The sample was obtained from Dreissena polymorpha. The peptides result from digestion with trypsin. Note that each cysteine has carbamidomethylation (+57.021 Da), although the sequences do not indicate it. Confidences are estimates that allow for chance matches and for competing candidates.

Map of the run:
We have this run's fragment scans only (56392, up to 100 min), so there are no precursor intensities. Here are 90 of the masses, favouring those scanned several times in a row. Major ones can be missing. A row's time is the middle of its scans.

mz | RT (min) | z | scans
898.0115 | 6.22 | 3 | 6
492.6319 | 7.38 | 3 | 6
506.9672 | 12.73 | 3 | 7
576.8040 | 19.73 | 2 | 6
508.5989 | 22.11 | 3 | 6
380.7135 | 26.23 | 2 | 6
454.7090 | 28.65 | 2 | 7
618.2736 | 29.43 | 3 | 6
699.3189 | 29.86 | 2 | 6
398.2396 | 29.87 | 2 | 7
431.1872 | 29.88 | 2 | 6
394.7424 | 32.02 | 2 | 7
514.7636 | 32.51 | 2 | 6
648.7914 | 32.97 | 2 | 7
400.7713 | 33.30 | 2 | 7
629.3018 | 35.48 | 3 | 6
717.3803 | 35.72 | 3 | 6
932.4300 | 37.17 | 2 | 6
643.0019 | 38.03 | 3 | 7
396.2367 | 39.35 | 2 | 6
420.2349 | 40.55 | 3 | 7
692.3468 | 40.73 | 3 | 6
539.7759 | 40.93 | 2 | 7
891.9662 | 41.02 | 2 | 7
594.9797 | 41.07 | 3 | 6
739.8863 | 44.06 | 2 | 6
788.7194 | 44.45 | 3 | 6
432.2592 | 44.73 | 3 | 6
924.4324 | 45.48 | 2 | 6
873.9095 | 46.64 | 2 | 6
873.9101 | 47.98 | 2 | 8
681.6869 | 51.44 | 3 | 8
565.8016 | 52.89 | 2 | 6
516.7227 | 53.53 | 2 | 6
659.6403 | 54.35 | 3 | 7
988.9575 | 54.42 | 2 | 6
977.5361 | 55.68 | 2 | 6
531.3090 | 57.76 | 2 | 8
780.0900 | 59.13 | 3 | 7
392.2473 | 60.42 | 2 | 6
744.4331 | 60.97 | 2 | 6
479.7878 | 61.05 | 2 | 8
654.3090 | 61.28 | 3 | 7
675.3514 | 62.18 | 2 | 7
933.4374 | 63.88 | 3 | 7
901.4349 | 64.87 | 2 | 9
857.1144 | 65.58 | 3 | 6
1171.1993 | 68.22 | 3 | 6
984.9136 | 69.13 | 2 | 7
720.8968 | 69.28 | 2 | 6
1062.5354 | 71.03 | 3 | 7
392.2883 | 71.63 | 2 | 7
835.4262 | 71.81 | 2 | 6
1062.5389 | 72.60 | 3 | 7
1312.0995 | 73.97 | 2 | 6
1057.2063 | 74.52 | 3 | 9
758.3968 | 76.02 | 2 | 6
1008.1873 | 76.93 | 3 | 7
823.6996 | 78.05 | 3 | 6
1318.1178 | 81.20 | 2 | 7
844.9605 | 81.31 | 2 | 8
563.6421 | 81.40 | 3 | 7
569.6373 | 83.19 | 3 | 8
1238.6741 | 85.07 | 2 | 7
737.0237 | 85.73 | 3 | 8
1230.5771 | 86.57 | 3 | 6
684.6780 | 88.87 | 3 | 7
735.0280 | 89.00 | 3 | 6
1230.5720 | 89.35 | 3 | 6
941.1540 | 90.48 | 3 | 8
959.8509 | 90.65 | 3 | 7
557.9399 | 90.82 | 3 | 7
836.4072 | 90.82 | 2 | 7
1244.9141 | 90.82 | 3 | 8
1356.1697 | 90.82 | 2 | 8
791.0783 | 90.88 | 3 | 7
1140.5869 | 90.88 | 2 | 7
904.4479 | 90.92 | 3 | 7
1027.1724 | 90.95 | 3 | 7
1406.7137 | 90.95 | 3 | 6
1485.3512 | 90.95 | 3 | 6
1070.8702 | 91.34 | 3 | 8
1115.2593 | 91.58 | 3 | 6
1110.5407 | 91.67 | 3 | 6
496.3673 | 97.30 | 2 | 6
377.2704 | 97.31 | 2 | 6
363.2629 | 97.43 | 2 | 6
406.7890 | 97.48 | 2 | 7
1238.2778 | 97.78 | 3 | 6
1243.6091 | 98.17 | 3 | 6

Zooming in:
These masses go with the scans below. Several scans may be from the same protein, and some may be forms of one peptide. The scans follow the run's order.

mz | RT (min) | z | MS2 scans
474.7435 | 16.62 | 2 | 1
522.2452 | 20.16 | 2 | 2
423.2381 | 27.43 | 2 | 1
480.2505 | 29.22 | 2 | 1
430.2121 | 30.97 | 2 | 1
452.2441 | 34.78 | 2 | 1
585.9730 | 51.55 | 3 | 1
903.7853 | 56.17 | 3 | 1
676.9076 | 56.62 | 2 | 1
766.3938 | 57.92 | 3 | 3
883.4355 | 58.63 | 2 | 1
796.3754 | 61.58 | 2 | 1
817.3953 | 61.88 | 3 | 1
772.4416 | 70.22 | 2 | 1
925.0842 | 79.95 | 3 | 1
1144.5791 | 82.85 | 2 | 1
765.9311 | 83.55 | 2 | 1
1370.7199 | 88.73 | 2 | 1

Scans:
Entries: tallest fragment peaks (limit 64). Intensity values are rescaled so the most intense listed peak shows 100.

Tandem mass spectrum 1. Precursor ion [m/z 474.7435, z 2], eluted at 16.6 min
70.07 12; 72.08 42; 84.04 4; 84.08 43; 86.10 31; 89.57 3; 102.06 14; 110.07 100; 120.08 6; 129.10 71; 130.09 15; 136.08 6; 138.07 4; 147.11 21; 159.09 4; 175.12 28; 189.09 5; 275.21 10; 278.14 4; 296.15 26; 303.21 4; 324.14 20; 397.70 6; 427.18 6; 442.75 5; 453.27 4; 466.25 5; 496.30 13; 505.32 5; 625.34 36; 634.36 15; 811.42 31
Fragment assignments: 175.12 is y1 +R; 496.30 is y4 +HAI; 625.34 is y5 +E; 811.42 is y6 +W; 324.14 is b2 +HW; 397.70 is y6-NH3(2+); 296.15 is a2; 84.04 is E-H2O immonium; 86.10 is L/I immonium; 102.06 is E immonium; 110.07 is H immonium; 159.09 is W immonium
Likeliest peptide: HWEHAIR (prob. 98%)

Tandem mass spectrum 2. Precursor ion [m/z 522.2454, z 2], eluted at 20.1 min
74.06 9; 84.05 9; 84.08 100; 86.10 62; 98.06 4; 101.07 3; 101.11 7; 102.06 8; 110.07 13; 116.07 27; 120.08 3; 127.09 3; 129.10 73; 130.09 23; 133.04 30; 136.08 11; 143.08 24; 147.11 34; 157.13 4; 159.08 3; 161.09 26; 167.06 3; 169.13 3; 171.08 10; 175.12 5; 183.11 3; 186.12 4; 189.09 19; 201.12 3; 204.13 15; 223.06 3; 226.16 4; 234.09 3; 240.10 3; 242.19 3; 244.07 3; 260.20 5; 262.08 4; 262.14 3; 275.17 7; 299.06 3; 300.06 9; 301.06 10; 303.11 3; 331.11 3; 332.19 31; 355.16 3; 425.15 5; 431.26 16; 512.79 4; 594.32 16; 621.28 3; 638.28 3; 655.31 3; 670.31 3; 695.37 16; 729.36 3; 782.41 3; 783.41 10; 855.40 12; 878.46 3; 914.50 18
Fragment assignments: 147.11 is y1 +K; 204.13 is y2 +G; 275.17 is y3 +A; 332.19 is y4 +G; 431.26 is y5 +V; 594.32 is y6 +Y; 695.37 is y7 +T; 855.40 is y8 +C; 189.09 is b2 +ST; 129.10 is y1-H2O; 130.09 is y1-NH3; 186.12 is y2-H2O; 171.08 is b2-H2O; 331.11 is b3-H2O; 161.09 is a2; 425.15 is internal-CTY; 74.06 is T immonium; 84.08 is K-NH3 immonium; 101.11 is K immonium; 133.04 is C(cam) immonium; 136.08 is Y immonium
Likeliest peptide: STCTYVGAGK (prob. 99%)

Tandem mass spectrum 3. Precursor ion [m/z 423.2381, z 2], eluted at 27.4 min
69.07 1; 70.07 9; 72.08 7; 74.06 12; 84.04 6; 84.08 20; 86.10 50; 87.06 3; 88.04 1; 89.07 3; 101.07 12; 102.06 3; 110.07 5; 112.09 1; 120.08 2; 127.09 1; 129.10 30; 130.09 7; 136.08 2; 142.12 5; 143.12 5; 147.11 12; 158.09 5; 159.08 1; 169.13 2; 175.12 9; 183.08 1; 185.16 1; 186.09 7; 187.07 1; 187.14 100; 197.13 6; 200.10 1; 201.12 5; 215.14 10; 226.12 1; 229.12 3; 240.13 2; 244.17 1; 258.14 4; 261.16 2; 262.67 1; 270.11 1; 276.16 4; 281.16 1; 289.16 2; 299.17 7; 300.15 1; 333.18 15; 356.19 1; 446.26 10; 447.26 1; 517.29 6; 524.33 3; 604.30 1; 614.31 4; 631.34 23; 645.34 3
Fragment assignments: 147.11 is y1 +K; 276.16 is y2 +E; 333.18 is y3 +G; 446.26 is y4 +L; 517.29 is y5 +A; 631.34 is y6 +N; 215.14 is b2 +TI; 129.10 is y1-H2O; 130.09 is y1-NH3; 258.14 is y2-H2O; 614.31 is y6-NH3; 197.13 is b2-H2O; 74.06 is a1; 187.14 is a2; 158.09 is internal-NA-CO; 159.08 is internal-GE-CO; 186.09 is internal-NA; 187.07 is internal-GE; 299.17 is internal-INA; 300.15 is internal-LGE; 356.19 is internal-NALG; 84.04 is E-H2O immonium; 84.08 is K-NH3 immonium; 86.10 is L/I immonium; 87.06 is N immonium; 102.06 is E immonium
Likeliest peptide: TINALGEK (prob. 99%)

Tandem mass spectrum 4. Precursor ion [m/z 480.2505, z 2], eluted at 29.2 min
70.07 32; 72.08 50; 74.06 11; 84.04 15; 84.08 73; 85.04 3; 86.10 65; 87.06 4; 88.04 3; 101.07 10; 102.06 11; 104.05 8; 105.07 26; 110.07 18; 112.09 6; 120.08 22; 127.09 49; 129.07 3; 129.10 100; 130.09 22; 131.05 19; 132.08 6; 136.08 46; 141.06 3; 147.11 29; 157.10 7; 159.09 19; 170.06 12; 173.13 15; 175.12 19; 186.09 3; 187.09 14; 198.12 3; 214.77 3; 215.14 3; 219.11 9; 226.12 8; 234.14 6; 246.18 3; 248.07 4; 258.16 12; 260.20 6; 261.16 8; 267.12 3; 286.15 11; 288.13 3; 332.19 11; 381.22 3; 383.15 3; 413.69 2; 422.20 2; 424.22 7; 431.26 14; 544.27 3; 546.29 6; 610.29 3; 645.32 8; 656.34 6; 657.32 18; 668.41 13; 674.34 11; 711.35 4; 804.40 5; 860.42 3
Fragment assignments: 147.11 is y1 +K; 332.19 is y3 +GQ; 431.26 is y4 +V; 546.29 is y5 +D; 674.34 is y6 +Q; 860.42 is y7 +W; 286.15 is b2 +VW; 129.10 is y1-H2O; 130.09 is y1-NH3; 656.34 is y6-H2O; 657.32 is y6-NH3; 422.20 is y7-NH3(2+); 610.29 is b5-H2O; 258.16 is a2; 72.08 is V immonium; 84.04 is Q-NH3 immonium; 84.08 is K-NH3 immonium; 88.04 is D immonium; 101.07 is Q immonium; 159.09 is W immonium
Likeliest peptide: VWQDVGQK (prob. 99%)

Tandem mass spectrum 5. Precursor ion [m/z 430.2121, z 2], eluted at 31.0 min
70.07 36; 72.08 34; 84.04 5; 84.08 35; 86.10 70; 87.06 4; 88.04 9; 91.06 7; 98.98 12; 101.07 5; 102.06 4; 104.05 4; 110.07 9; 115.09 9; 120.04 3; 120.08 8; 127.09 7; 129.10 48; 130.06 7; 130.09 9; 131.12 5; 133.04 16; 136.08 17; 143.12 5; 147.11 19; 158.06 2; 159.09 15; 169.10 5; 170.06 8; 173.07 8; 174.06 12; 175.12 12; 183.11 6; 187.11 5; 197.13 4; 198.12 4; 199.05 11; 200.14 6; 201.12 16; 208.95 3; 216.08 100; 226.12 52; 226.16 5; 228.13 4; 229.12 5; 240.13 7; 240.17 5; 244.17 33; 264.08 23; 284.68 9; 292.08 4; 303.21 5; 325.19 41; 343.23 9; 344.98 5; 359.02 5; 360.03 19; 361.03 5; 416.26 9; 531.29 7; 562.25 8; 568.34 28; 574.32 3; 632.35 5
Fragment assignments: 147.11 is y1 +K; 244.17 is y2 +P; 343.23 is y3 +V; 568.34 is y5 +PQ; 284.68 is y5(2+); 292.08 is b2 +CM; 129.10 is y1-H2O; 130.09 is y1-NH3; 226.16 is y2-H2O; 133.04 is a1; 264.08 is a2; 325.19 is internal-PQV; 70.07 is P immonium; 72.08 is V immonium; 84.04 is Q-NH3 immonium; 84.08 is K-NH3 immonium; 101.07 is Q immonium; 104.05 is M immonium
Likeliest peptide: CMPQVPK (prob. 80%); anything else (prob. 20%)

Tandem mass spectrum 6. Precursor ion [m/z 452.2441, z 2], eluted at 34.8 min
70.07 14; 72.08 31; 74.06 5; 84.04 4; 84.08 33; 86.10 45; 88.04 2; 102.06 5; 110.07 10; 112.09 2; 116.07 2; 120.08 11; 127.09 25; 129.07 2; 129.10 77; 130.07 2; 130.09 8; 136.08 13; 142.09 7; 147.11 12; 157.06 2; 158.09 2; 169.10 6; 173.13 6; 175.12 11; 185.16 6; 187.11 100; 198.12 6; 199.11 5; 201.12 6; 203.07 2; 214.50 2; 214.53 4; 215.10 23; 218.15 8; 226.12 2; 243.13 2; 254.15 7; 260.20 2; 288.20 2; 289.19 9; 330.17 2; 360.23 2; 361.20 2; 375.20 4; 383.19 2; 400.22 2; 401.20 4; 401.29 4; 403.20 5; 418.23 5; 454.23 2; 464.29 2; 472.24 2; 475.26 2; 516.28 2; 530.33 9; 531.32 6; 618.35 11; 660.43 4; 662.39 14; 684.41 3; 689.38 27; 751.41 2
Fragment assignments: 147.11 is y1 +K; 218.15 is y2 +A; 289.19 is y3 +A; 418.23 is y4 +E; 531.32 is y5 +L; 618.35 is y6 +S; 689.38 is y7 +A; 215.10 is b2 +DV; 129.10 is y1-H2O; 130.09 is y1-NH3; 201.12 is y2-NH3; 400.22 is y4-H2O; 401.20 is y4-NH3; 88.04 is a1; 187.11 is a2; 243.13 is internal-LE; 330.17 is internal-SLE; 72.08 is V immonium; 84.04 is E-H2O immonium; 84.08 is K-NH3 immonium; 86.10 is L/I immonium; 102.06 is E immonium
Likeliest peptide: DVASLEAAK (prob. 99%)

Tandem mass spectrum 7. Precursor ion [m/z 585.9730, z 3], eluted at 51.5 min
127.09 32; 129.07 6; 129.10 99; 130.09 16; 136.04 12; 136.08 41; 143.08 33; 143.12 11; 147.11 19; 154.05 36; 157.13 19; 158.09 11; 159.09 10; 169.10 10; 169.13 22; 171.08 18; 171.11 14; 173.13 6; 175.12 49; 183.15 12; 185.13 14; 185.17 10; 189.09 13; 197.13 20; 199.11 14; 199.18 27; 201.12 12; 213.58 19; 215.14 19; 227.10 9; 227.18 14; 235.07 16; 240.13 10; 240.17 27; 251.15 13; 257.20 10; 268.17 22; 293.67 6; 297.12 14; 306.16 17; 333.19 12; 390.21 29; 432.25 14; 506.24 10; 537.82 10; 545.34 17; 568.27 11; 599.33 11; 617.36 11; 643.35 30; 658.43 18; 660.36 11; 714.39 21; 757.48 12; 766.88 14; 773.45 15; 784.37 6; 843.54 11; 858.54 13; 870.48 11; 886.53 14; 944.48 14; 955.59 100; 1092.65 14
Fragment assignments: 175.12 is y1 +R; 333.19 is y3 +GT; 390.21 is y4 +G; 293.67 is y6(2+) +PV; 643.35 is y7 +G; 714.39 is y8 +A; 944.48 is y10 +TE; 143.08 is b2 +AA; 158.09 is y1-NH3
Likeliest peptide: AAAPVIM[+15.9949]AATEAGPVGGTR (prob. 90%)

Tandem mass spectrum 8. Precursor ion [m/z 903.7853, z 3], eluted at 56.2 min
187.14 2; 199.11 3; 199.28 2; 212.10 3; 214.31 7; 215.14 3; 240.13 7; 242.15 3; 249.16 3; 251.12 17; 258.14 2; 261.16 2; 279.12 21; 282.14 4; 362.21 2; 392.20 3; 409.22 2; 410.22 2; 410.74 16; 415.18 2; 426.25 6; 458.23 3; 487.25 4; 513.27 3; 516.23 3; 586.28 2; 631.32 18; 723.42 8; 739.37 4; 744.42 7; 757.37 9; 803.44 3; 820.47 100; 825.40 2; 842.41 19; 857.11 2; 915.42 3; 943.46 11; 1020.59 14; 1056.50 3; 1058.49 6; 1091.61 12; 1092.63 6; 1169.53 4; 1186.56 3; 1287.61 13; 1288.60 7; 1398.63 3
Fragment assignments: 426.25 is y4; 513.27 is y5 +S; 723.42 is y7 +PL; 362.21 is y7(2+); 820.47 is y8 +P; 410.74 is y8(2+); 1020.59 is y10 +SL; 1091.61 is y11 +A; 258.14 is b2 +EK; 458.23 is b4 +AE; 757.37 is b7 +PTT; 586.28 is b11(2+); 409.22 is y4-NH3; 803.44 is y8-NH3; 240.13 is b2-H2O; 739.37 is b7-H2O; 199.11 is internal-PT; 415.18 is internal-PTTD; 516.23 is internal-PTTDT
Likeliest peptide: EKAEPTTPTTDTCSVASLPPLSPGPR (prob. 90%)

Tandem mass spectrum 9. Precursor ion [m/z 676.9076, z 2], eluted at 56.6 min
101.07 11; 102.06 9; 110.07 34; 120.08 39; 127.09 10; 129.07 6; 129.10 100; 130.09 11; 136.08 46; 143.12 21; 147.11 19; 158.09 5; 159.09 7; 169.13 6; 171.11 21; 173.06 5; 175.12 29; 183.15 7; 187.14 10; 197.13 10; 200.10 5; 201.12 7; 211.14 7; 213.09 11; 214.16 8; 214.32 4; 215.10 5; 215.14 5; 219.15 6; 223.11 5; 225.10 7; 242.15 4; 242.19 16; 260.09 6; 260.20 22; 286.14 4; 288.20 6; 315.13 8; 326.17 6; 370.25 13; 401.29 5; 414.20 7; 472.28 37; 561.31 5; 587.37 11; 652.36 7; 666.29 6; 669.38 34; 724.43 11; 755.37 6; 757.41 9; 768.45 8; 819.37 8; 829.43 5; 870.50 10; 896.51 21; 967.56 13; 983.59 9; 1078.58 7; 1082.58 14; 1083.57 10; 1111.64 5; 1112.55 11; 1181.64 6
Fragment assignments: 147.11 is y1 +K; 260.20 is y2 +I; 472.28 is y4 +PD; 757.41 is y7 +DAV; 870.50 is y8 +L; 983.59 is y9 +I; 1111.64 is y10 +Q; 242.19 is b2 +LK; 370.25 is b3 +Q; 129.10 is y1-H2O; 130.09 is y1-NH3; 101.07 is Q immonium
Likeliest peptide: LKQILDAVPDIK (prob. 90%)

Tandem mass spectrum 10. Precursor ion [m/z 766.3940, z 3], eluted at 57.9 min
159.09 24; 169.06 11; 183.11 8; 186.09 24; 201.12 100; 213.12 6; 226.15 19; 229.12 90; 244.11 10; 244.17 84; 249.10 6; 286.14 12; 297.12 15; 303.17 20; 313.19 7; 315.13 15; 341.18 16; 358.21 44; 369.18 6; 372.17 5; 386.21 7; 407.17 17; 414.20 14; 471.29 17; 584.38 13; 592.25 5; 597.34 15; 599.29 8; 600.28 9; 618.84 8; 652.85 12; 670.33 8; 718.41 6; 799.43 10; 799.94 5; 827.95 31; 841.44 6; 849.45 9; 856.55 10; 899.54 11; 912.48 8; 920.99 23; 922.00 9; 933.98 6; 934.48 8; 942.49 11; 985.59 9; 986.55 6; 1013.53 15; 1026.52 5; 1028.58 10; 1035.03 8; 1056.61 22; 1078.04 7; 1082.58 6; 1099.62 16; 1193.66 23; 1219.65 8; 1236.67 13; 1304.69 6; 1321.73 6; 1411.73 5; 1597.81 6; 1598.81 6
Fragment assignments: no assignments
Likeliest peptide: no peptide assigned

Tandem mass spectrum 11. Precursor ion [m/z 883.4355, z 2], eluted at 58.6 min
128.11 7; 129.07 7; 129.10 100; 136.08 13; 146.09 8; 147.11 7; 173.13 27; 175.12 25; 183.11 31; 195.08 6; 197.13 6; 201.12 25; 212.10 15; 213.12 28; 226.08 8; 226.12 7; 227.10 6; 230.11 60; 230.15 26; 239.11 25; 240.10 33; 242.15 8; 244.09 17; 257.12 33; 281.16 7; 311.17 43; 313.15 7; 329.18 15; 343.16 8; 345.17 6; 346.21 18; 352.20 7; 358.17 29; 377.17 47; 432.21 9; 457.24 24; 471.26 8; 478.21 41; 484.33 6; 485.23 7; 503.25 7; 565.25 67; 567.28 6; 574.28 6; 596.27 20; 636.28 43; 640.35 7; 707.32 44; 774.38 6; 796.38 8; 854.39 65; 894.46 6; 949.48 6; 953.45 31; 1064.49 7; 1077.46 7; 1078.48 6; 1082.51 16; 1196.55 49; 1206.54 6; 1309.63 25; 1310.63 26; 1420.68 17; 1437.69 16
Fragment assignments: 377.17 is y3 +KDD; 478.21 is y4 +T; 565.25 is y5 +S; 636.28 is y6 +A; 707.32 is y7 +A; 854.39 is y8 +F; 953.45 is y9 +V; 1082.51 is y10 +E; 1196.55 is y11 +N; 1309.63 is y12 +L; 1437.69 is y13 +Q; 201.12 is b2 +VT; 329.18 is b3 +Q; 457.24 is b4 +Q; 1064.49 is y10-H2O; 774.38 is y14-H2O(2+); 183.11 is b2-H2O; 311.17 is b3-H2O; 796.38 is b7-NH3; 894.46 is b8-H2O; 173.13 is a2; 212.10 is internal-TQ-H2O; 226.08 is internal-NE-H2O; 230.11 is internal-TQ; 230.15 is internal-TK; 242.15 is internal-QL; 244.09 is internal-NE; 257.12 is internal-QQ; 343.16 is internal-NEV; 358.17 is internal-TQQ; 432.21 is internal-STKD; 471.26 is internal-TQQL; 485.23 is internal-QLNE; 1310.63 is y12+i
Likeliest peptide: VTQQLNEVFAASTKDD (prob. 99%)

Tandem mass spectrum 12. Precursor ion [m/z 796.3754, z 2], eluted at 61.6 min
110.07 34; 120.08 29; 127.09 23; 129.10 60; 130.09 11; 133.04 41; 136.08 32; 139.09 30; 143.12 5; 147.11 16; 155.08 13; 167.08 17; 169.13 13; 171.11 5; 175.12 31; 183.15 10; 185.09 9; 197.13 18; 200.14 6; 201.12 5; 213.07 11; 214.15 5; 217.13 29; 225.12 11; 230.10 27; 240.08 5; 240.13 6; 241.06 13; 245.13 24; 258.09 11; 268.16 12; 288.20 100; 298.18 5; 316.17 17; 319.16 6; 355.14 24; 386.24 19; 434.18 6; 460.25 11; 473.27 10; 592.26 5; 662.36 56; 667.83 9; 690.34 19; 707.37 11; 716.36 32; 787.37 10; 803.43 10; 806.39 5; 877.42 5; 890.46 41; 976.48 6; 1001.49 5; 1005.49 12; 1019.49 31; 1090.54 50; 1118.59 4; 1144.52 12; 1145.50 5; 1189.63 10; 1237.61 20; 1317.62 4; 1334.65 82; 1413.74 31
Fragment assignments: 175.12 is y1 +R; 288.20 is y2 +I; 460.25 is y4 +GD; 690.34 is y6 +TE; 803.43 is y7 +I; 890.46 is y8 +S; 1019.49 is y9 +E; 1090.54 is y10 +A; 1237.61 is y11 +F; 1334.65 is y12 +P; 667.83 is y12(2+); 716.36 is y13(2+) +P; 258.09 is b2 +CP; 355.14 is b3 +P; 1001.49 is y9-H2O; 1317.62 is y12-NH3; 240.08 is b2-H2O; 133.04 is a1; 230.10 is a2; 787.37 is p-H2O(2+); 201.12 is internal-SI; 217.13 is internal-PF-CO; 245.13 is internal-PF; 316.17 is internal-PFA; 120.08 is F immonium
Likeliest peptide: CPPFAESITEGDIR (prob. 99%)

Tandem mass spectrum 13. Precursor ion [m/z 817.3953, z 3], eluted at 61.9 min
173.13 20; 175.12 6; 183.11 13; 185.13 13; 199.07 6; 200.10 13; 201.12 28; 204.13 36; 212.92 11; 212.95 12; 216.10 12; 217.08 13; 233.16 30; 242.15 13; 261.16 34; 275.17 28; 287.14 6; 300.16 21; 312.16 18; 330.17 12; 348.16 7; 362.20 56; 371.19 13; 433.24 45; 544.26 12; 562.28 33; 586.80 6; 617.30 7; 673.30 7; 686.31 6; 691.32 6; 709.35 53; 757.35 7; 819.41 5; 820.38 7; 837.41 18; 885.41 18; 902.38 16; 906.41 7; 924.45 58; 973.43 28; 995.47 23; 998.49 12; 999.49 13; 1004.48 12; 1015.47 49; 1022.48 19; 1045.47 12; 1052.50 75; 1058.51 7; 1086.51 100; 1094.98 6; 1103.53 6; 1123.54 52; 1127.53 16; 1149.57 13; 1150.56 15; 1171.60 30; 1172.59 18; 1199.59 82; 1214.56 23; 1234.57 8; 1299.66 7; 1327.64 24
Fragment assignments: 204.13 is y2 +GK; 275.17 is y3 +A; 362.20 is y4 +S; 433.24 is y5 +A; 562.28 is y6 +E; 709.35 is y7 +F; 837.41 is y8 +Q; 924.45 is y9 +S; 995.47 is y10 +A; 1052.50 is y11 +G; 1123.54 is y12 +A; 1004.48 is y20(2+); 201.12 is b2 +IS; 330.17 is b3 +E; 673.30 is b6 +LDD; 1015.47 is b9 +RAD; 1086.51 is b10 +A; 1199.59 is b11 +L; 1327.64 is b12 +Q; 819.41 is y8-H2O; 820.38 is y8-NH3; 1234.57 is y13-NH3; 617.30 is y13-H2O(2+); 183.11 is b2-H2O; 312.16 is b3-H2O; 173.13 is a2; 1058.51 is a10; 1171.60 is a11; 1299.66 is a12; 185.13 is internal-AL; 199.07 is internal-SE-H2O; 200.10 is internal-QA; 216.10 is internal-SQ; 217.08 is internal-SE; 242.15 is internal-LQ; 287.14 is internal-ASQ; 300.16 is internal-DAL; 348.16 is internal-FEA; 371.19 is internal-ADAL
Likeliest peptide: ISELDDRADALQAGASQFEASAGK (prob. 99%)

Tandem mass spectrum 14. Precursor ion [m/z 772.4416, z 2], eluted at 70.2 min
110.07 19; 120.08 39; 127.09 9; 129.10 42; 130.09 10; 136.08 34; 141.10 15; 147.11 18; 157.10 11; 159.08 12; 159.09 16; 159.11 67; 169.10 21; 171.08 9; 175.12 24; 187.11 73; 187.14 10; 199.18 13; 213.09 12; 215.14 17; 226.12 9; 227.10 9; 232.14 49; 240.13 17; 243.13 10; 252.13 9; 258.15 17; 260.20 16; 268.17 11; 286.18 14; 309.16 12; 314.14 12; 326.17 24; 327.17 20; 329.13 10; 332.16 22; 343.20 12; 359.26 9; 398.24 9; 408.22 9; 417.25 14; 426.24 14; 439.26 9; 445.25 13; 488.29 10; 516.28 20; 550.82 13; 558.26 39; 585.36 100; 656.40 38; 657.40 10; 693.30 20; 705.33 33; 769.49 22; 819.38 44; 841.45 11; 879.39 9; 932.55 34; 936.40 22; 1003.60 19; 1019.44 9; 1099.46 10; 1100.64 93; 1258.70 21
Fragment assignments: 147.11 is y1 +K; 260.20 is y2 +L; 359.26 is y3 +V; 585.36 is y5 +PE; 656.40 is y6 +A; 769.49 is y7 +L; 932.55 is y8 +Y; 1003.60 is y9 +A; 1100.64 is y10 +P; 550.82 is y10(2+); 1258.70 is y12 +GT; 187.11 is b2 +SV; 286.18 is b3 +V; 343.20 is b4 +G; 129.10 is y1-H2O; 130.09 is y1-NH3; 169.10 is b2-H2O; 268.17 is b3-H2O; 426.24 is b5-H2O; 159.11 is a2; 157.10 is internal-VG; 159.08 is internal-GT; 227.10 is internal-PE; 240.13 is internal-VGT-H2O; 258.15 is internal-VGT; 326.17 is internal-PEV; 327.17 is internal-GTPA; 332.16 is internal-PAY; 439.26 is internal-PEVL; 445.25 is internal-PAYL; 516.28 is internal-PAYLA; 136.08 is Y immonium
Likeliest peptide: SVVGTPAYLAPEVLK (prob. 99%)

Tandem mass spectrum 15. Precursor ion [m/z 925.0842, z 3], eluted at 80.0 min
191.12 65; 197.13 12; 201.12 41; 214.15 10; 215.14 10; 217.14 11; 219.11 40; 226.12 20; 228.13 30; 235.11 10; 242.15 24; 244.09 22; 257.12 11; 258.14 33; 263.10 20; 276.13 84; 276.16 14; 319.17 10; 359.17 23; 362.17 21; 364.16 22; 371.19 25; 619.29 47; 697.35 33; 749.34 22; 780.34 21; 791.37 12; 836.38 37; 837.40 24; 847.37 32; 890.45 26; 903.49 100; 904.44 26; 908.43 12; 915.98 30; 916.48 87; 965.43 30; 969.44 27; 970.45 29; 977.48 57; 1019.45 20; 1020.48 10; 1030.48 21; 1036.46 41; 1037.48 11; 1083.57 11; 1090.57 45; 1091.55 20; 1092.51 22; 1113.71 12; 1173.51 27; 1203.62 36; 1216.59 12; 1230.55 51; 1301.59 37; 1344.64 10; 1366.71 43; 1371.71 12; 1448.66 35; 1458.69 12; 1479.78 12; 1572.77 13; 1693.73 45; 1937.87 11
Fragment assignments: 276.16 is y2 +EK; 749.34 is y7; 965.43 is y9 +ES; 1036.46 is y10 +A; 1173.51 is y11 +H; 1230.55 is y12 +G; 1301.59 is y13 +A; 1448.66 is y14 +F; 1693.73 is y17 +GGM; 847.37 is y17(2+); 1092.51 is y21(2+); 219.11 is b2 +AF; 276.13 is b3 +G; 836.38 is b9; 1937.87 is b20; 969.44 is b20(2+); 258.14 is y2-H2O; 1019.45 is y10-NH3; 191.12 is a2; 228.13 is internal-LGG; 244.09 is internal-GAD; 257.12 is internal-GAGA; 362.17 is internal-DFV
Likeliest peptide: AFGAGADFVMLGGMFAGHAESGGEMVEK (prob. 99%)

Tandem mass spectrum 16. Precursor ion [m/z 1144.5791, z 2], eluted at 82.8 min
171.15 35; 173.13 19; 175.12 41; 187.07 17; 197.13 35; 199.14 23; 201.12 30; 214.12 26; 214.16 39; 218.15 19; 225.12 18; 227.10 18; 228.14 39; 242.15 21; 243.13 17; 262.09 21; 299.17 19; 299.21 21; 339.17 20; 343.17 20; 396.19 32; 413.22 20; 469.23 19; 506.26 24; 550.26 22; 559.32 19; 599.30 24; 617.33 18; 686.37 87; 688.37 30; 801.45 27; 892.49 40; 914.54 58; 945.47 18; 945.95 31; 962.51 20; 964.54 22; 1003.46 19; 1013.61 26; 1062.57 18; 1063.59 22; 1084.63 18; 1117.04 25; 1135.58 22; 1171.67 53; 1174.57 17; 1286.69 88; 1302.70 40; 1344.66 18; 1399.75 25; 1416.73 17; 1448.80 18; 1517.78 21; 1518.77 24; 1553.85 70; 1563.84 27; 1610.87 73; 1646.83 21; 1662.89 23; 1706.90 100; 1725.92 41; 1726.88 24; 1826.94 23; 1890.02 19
Fragment assignments: 175.12 is y1 +R; 559.32 is y5; 688.37 is y6 +E; 801.45 is y7 +L; 914.54 is y8 +L; 1013.61 is y9 +V; 1084.63 is y10 +A; 1171.67 is y11 +S; 1286.69 is y12 +D; 1399.75 is y13 +L; 1553.85 is y15 +PG; 1610.87 is y16 +G; 1725.92 is y17 +D; 1826.94 is y18 +T; 201.12 is b2 +SI; 173.13 is a2; 1135.58 is p-H2O(2+)
Likeliest peptide: SITCTDGPGLDSAVLLEEAIAR (prob. 99%)

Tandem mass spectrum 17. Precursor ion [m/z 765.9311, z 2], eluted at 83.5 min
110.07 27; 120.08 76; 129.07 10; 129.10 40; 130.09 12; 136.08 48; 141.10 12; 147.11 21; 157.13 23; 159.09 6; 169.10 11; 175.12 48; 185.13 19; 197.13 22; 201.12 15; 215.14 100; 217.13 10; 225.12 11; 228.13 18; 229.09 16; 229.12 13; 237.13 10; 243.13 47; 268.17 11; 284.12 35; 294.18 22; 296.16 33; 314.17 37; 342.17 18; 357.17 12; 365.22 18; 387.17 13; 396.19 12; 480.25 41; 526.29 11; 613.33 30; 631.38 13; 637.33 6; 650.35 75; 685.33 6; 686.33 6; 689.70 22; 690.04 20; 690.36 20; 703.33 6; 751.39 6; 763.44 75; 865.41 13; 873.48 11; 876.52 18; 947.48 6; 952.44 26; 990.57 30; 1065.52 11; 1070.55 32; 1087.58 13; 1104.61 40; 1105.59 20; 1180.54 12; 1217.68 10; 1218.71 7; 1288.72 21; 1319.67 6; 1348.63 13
Fragment assignments: 147.11 is y1 +K; 294.18 is y2 +F; 365.22 is y3 +A; 480.25 is y4 +D; 650.35 is y6 +GI; 763.44 is y7 +L; 876.52 is y8 +I; 990.57 is y9 +N; 1104.61 is y10 +N; 1217.68 is y11 +L; 1288.72 is y12 +A; 243.13 is b2 +EI; 314.17 is b3 +A; 129.10 is y1-H2O; 130.09 is y1-NH3; 1087.58 is y10-NH3; 225.12 is b2-H2O; 296.16 is b3-H2O; 637.33 is b6-H2O; 751.39 is b7-NH3; 215.14 is a2; 157.13 is internal-IA-CO; 185.13 is internal-IA; 201.12 is internal-ID-CO; 228.13 is internal-LN; 229.09 is internal-NN; 229.12 is internal-ID; 342.17 is internal-LNN; 120.08 is F immonium
Likeliest peptide: EIALNNILGIDAFK (prob. 99%)

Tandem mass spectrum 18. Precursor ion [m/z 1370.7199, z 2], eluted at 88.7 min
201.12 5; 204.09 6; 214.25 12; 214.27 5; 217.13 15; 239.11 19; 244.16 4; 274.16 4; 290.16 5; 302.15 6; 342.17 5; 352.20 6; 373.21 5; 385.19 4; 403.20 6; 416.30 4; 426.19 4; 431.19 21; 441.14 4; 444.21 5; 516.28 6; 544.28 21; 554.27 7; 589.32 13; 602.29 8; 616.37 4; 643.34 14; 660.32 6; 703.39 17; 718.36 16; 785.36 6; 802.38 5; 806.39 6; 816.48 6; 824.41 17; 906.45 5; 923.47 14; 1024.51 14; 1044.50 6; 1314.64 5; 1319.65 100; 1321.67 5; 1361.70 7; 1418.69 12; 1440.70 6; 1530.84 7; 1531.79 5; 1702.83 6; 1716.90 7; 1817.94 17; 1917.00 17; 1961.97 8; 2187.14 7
Fragment assignments: 616.37 is y6; 703.39 is y7 +S; 816.48 is y8 +L; 1530.84 is y14; 1716.90 is y16 +GE; 1817.94 is y17 +T; 1917.00 is y18 +V; 2187.14 is y21 +GNV; 239.11 is b2 +HT; 352.20 is b3 +I; 554.27 is b5 +MA; 824.41 is b8 +GNV; 923.47 is b9 +V; 1024.51 is b10 +T; 1440.70 is b14; 785.36 is b15(2+) +E; 906.45 is b17(2+) +EL; 806.39 is b8-H2O; 1361.70 is p-H2O(2+); 342.17 is internal-AGNV
Likeliest peptide: HTIMAGNVVTGEMVEELLLSGADIIK (prob. 99%)

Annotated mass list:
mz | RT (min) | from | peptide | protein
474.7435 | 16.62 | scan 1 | HWEHAIR | protein kinase C (A0A9D4L9S1)
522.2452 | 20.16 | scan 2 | STCTYVGAGK | GMP reductase (A0A9D4DZE6)
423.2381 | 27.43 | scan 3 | TINALGEK | Dihydrolipoyllysine-residue succinyltransferase component of 2-oxoglutarate dehydrogenase complex, mitochondrial (A0A9D4R9Y1)
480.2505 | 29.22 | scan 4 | VWQDVGQK | protein kinase C (A0A9D4L9S1)
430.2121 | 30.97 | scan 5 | CMPQVPK (uncertain) | protein kinase C (A0A9D4L9S1), if the peptide is right
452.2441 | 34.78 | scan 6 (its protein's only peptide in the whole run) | DVASLEAAK | Threonyl/alanyl tRNA synthetase SAD domain-containing protein (A0A9D3YHB1) (rests on one peptide)
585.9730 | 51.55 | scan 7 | AAAPVIM[+15.9949]AATEAGPVGGTR | Dihydrolipoyllysine-residue succinyltransferase component of 2-oxoglutarate dehydrogenase complex, mitochondrial (A0A9D4R9Y1)
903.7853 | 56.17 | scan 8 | EKAEPTTPTTDTCSVASLPPLSPGPR | protein kinase C (A0A9D4L9S1)
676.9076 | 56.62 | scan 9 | LKQILDAVPDIK | GMP reductase (A0A9D4DZE6)
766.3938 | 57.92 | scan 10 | unassigned | -
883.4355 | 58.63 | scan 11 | VTQQLNEVFAASTKDD | GMP reductase (A0A9D4DZE6)
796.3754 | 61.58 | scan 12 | CPPFAESITEGDIR | Dihydrolipoyllysine-residue succinyltransferase component of 2-oxoglutarate dehydrogenase complex, mitochondrial (A0A9D4R9Y1)
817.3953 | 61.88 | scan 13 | ISELDDRADALQAGASQFEASAGK | V-SNARE coiled-coil homology domain-containing protein (A0A9D4JMV4)
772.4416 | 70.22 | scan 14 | SVVGTPAYLAPEVLK | protein kinase C (A0A9D4L9S1)
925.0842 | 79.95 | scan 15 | AFGAGADFVMLGGMFAGHAESGGEMVEK | GMP reductase (A0A9D4DZE6)
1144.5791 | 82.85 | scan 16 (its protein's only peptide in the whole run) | SITCTDGPGLDSAVLLEEAIAR | Phosphotransferase (A0A9D4CK52) (rests on one peptide)
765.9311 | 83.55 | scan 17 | EIALNNILGIDAFK | protein kinase C (A0A9D4L9S1)
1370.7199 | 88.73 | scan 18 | HTIMAGNVVTGEMVEELLLSGADIIK | GMP reductase (A0A9D4DZE6)

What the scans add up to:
- Scans 1, 4, 8, 14 and 17: 5 peptides of protein kinase C (DPMN_096446, A0A9D4L9S1). These scans cover residues 83-108, 364-377, 430-436, 637-651 and 775-782 of its 806 residues. Scan 5 may belong here too.
- Scans 2, 9, 11, 15 and 18: 5 peptides of GMP reductase (DPMN_171587, A0A9D4DZE6). These scans cover residues 113-124, 152-177, 231-258, 314-323 and 336-351 of its 351 residues.
- Scans 3, 7 and 12: 3 peptides of Dihydrolipoyllysine-residue succinyltransferase component of 2-oxoglutarate dehydrogenase complex, mitochondrial (DPMN_101285, A0A9D4R9Y1). These scans cover residues 84-97, 223-241 and 365-372 of its 472 residues.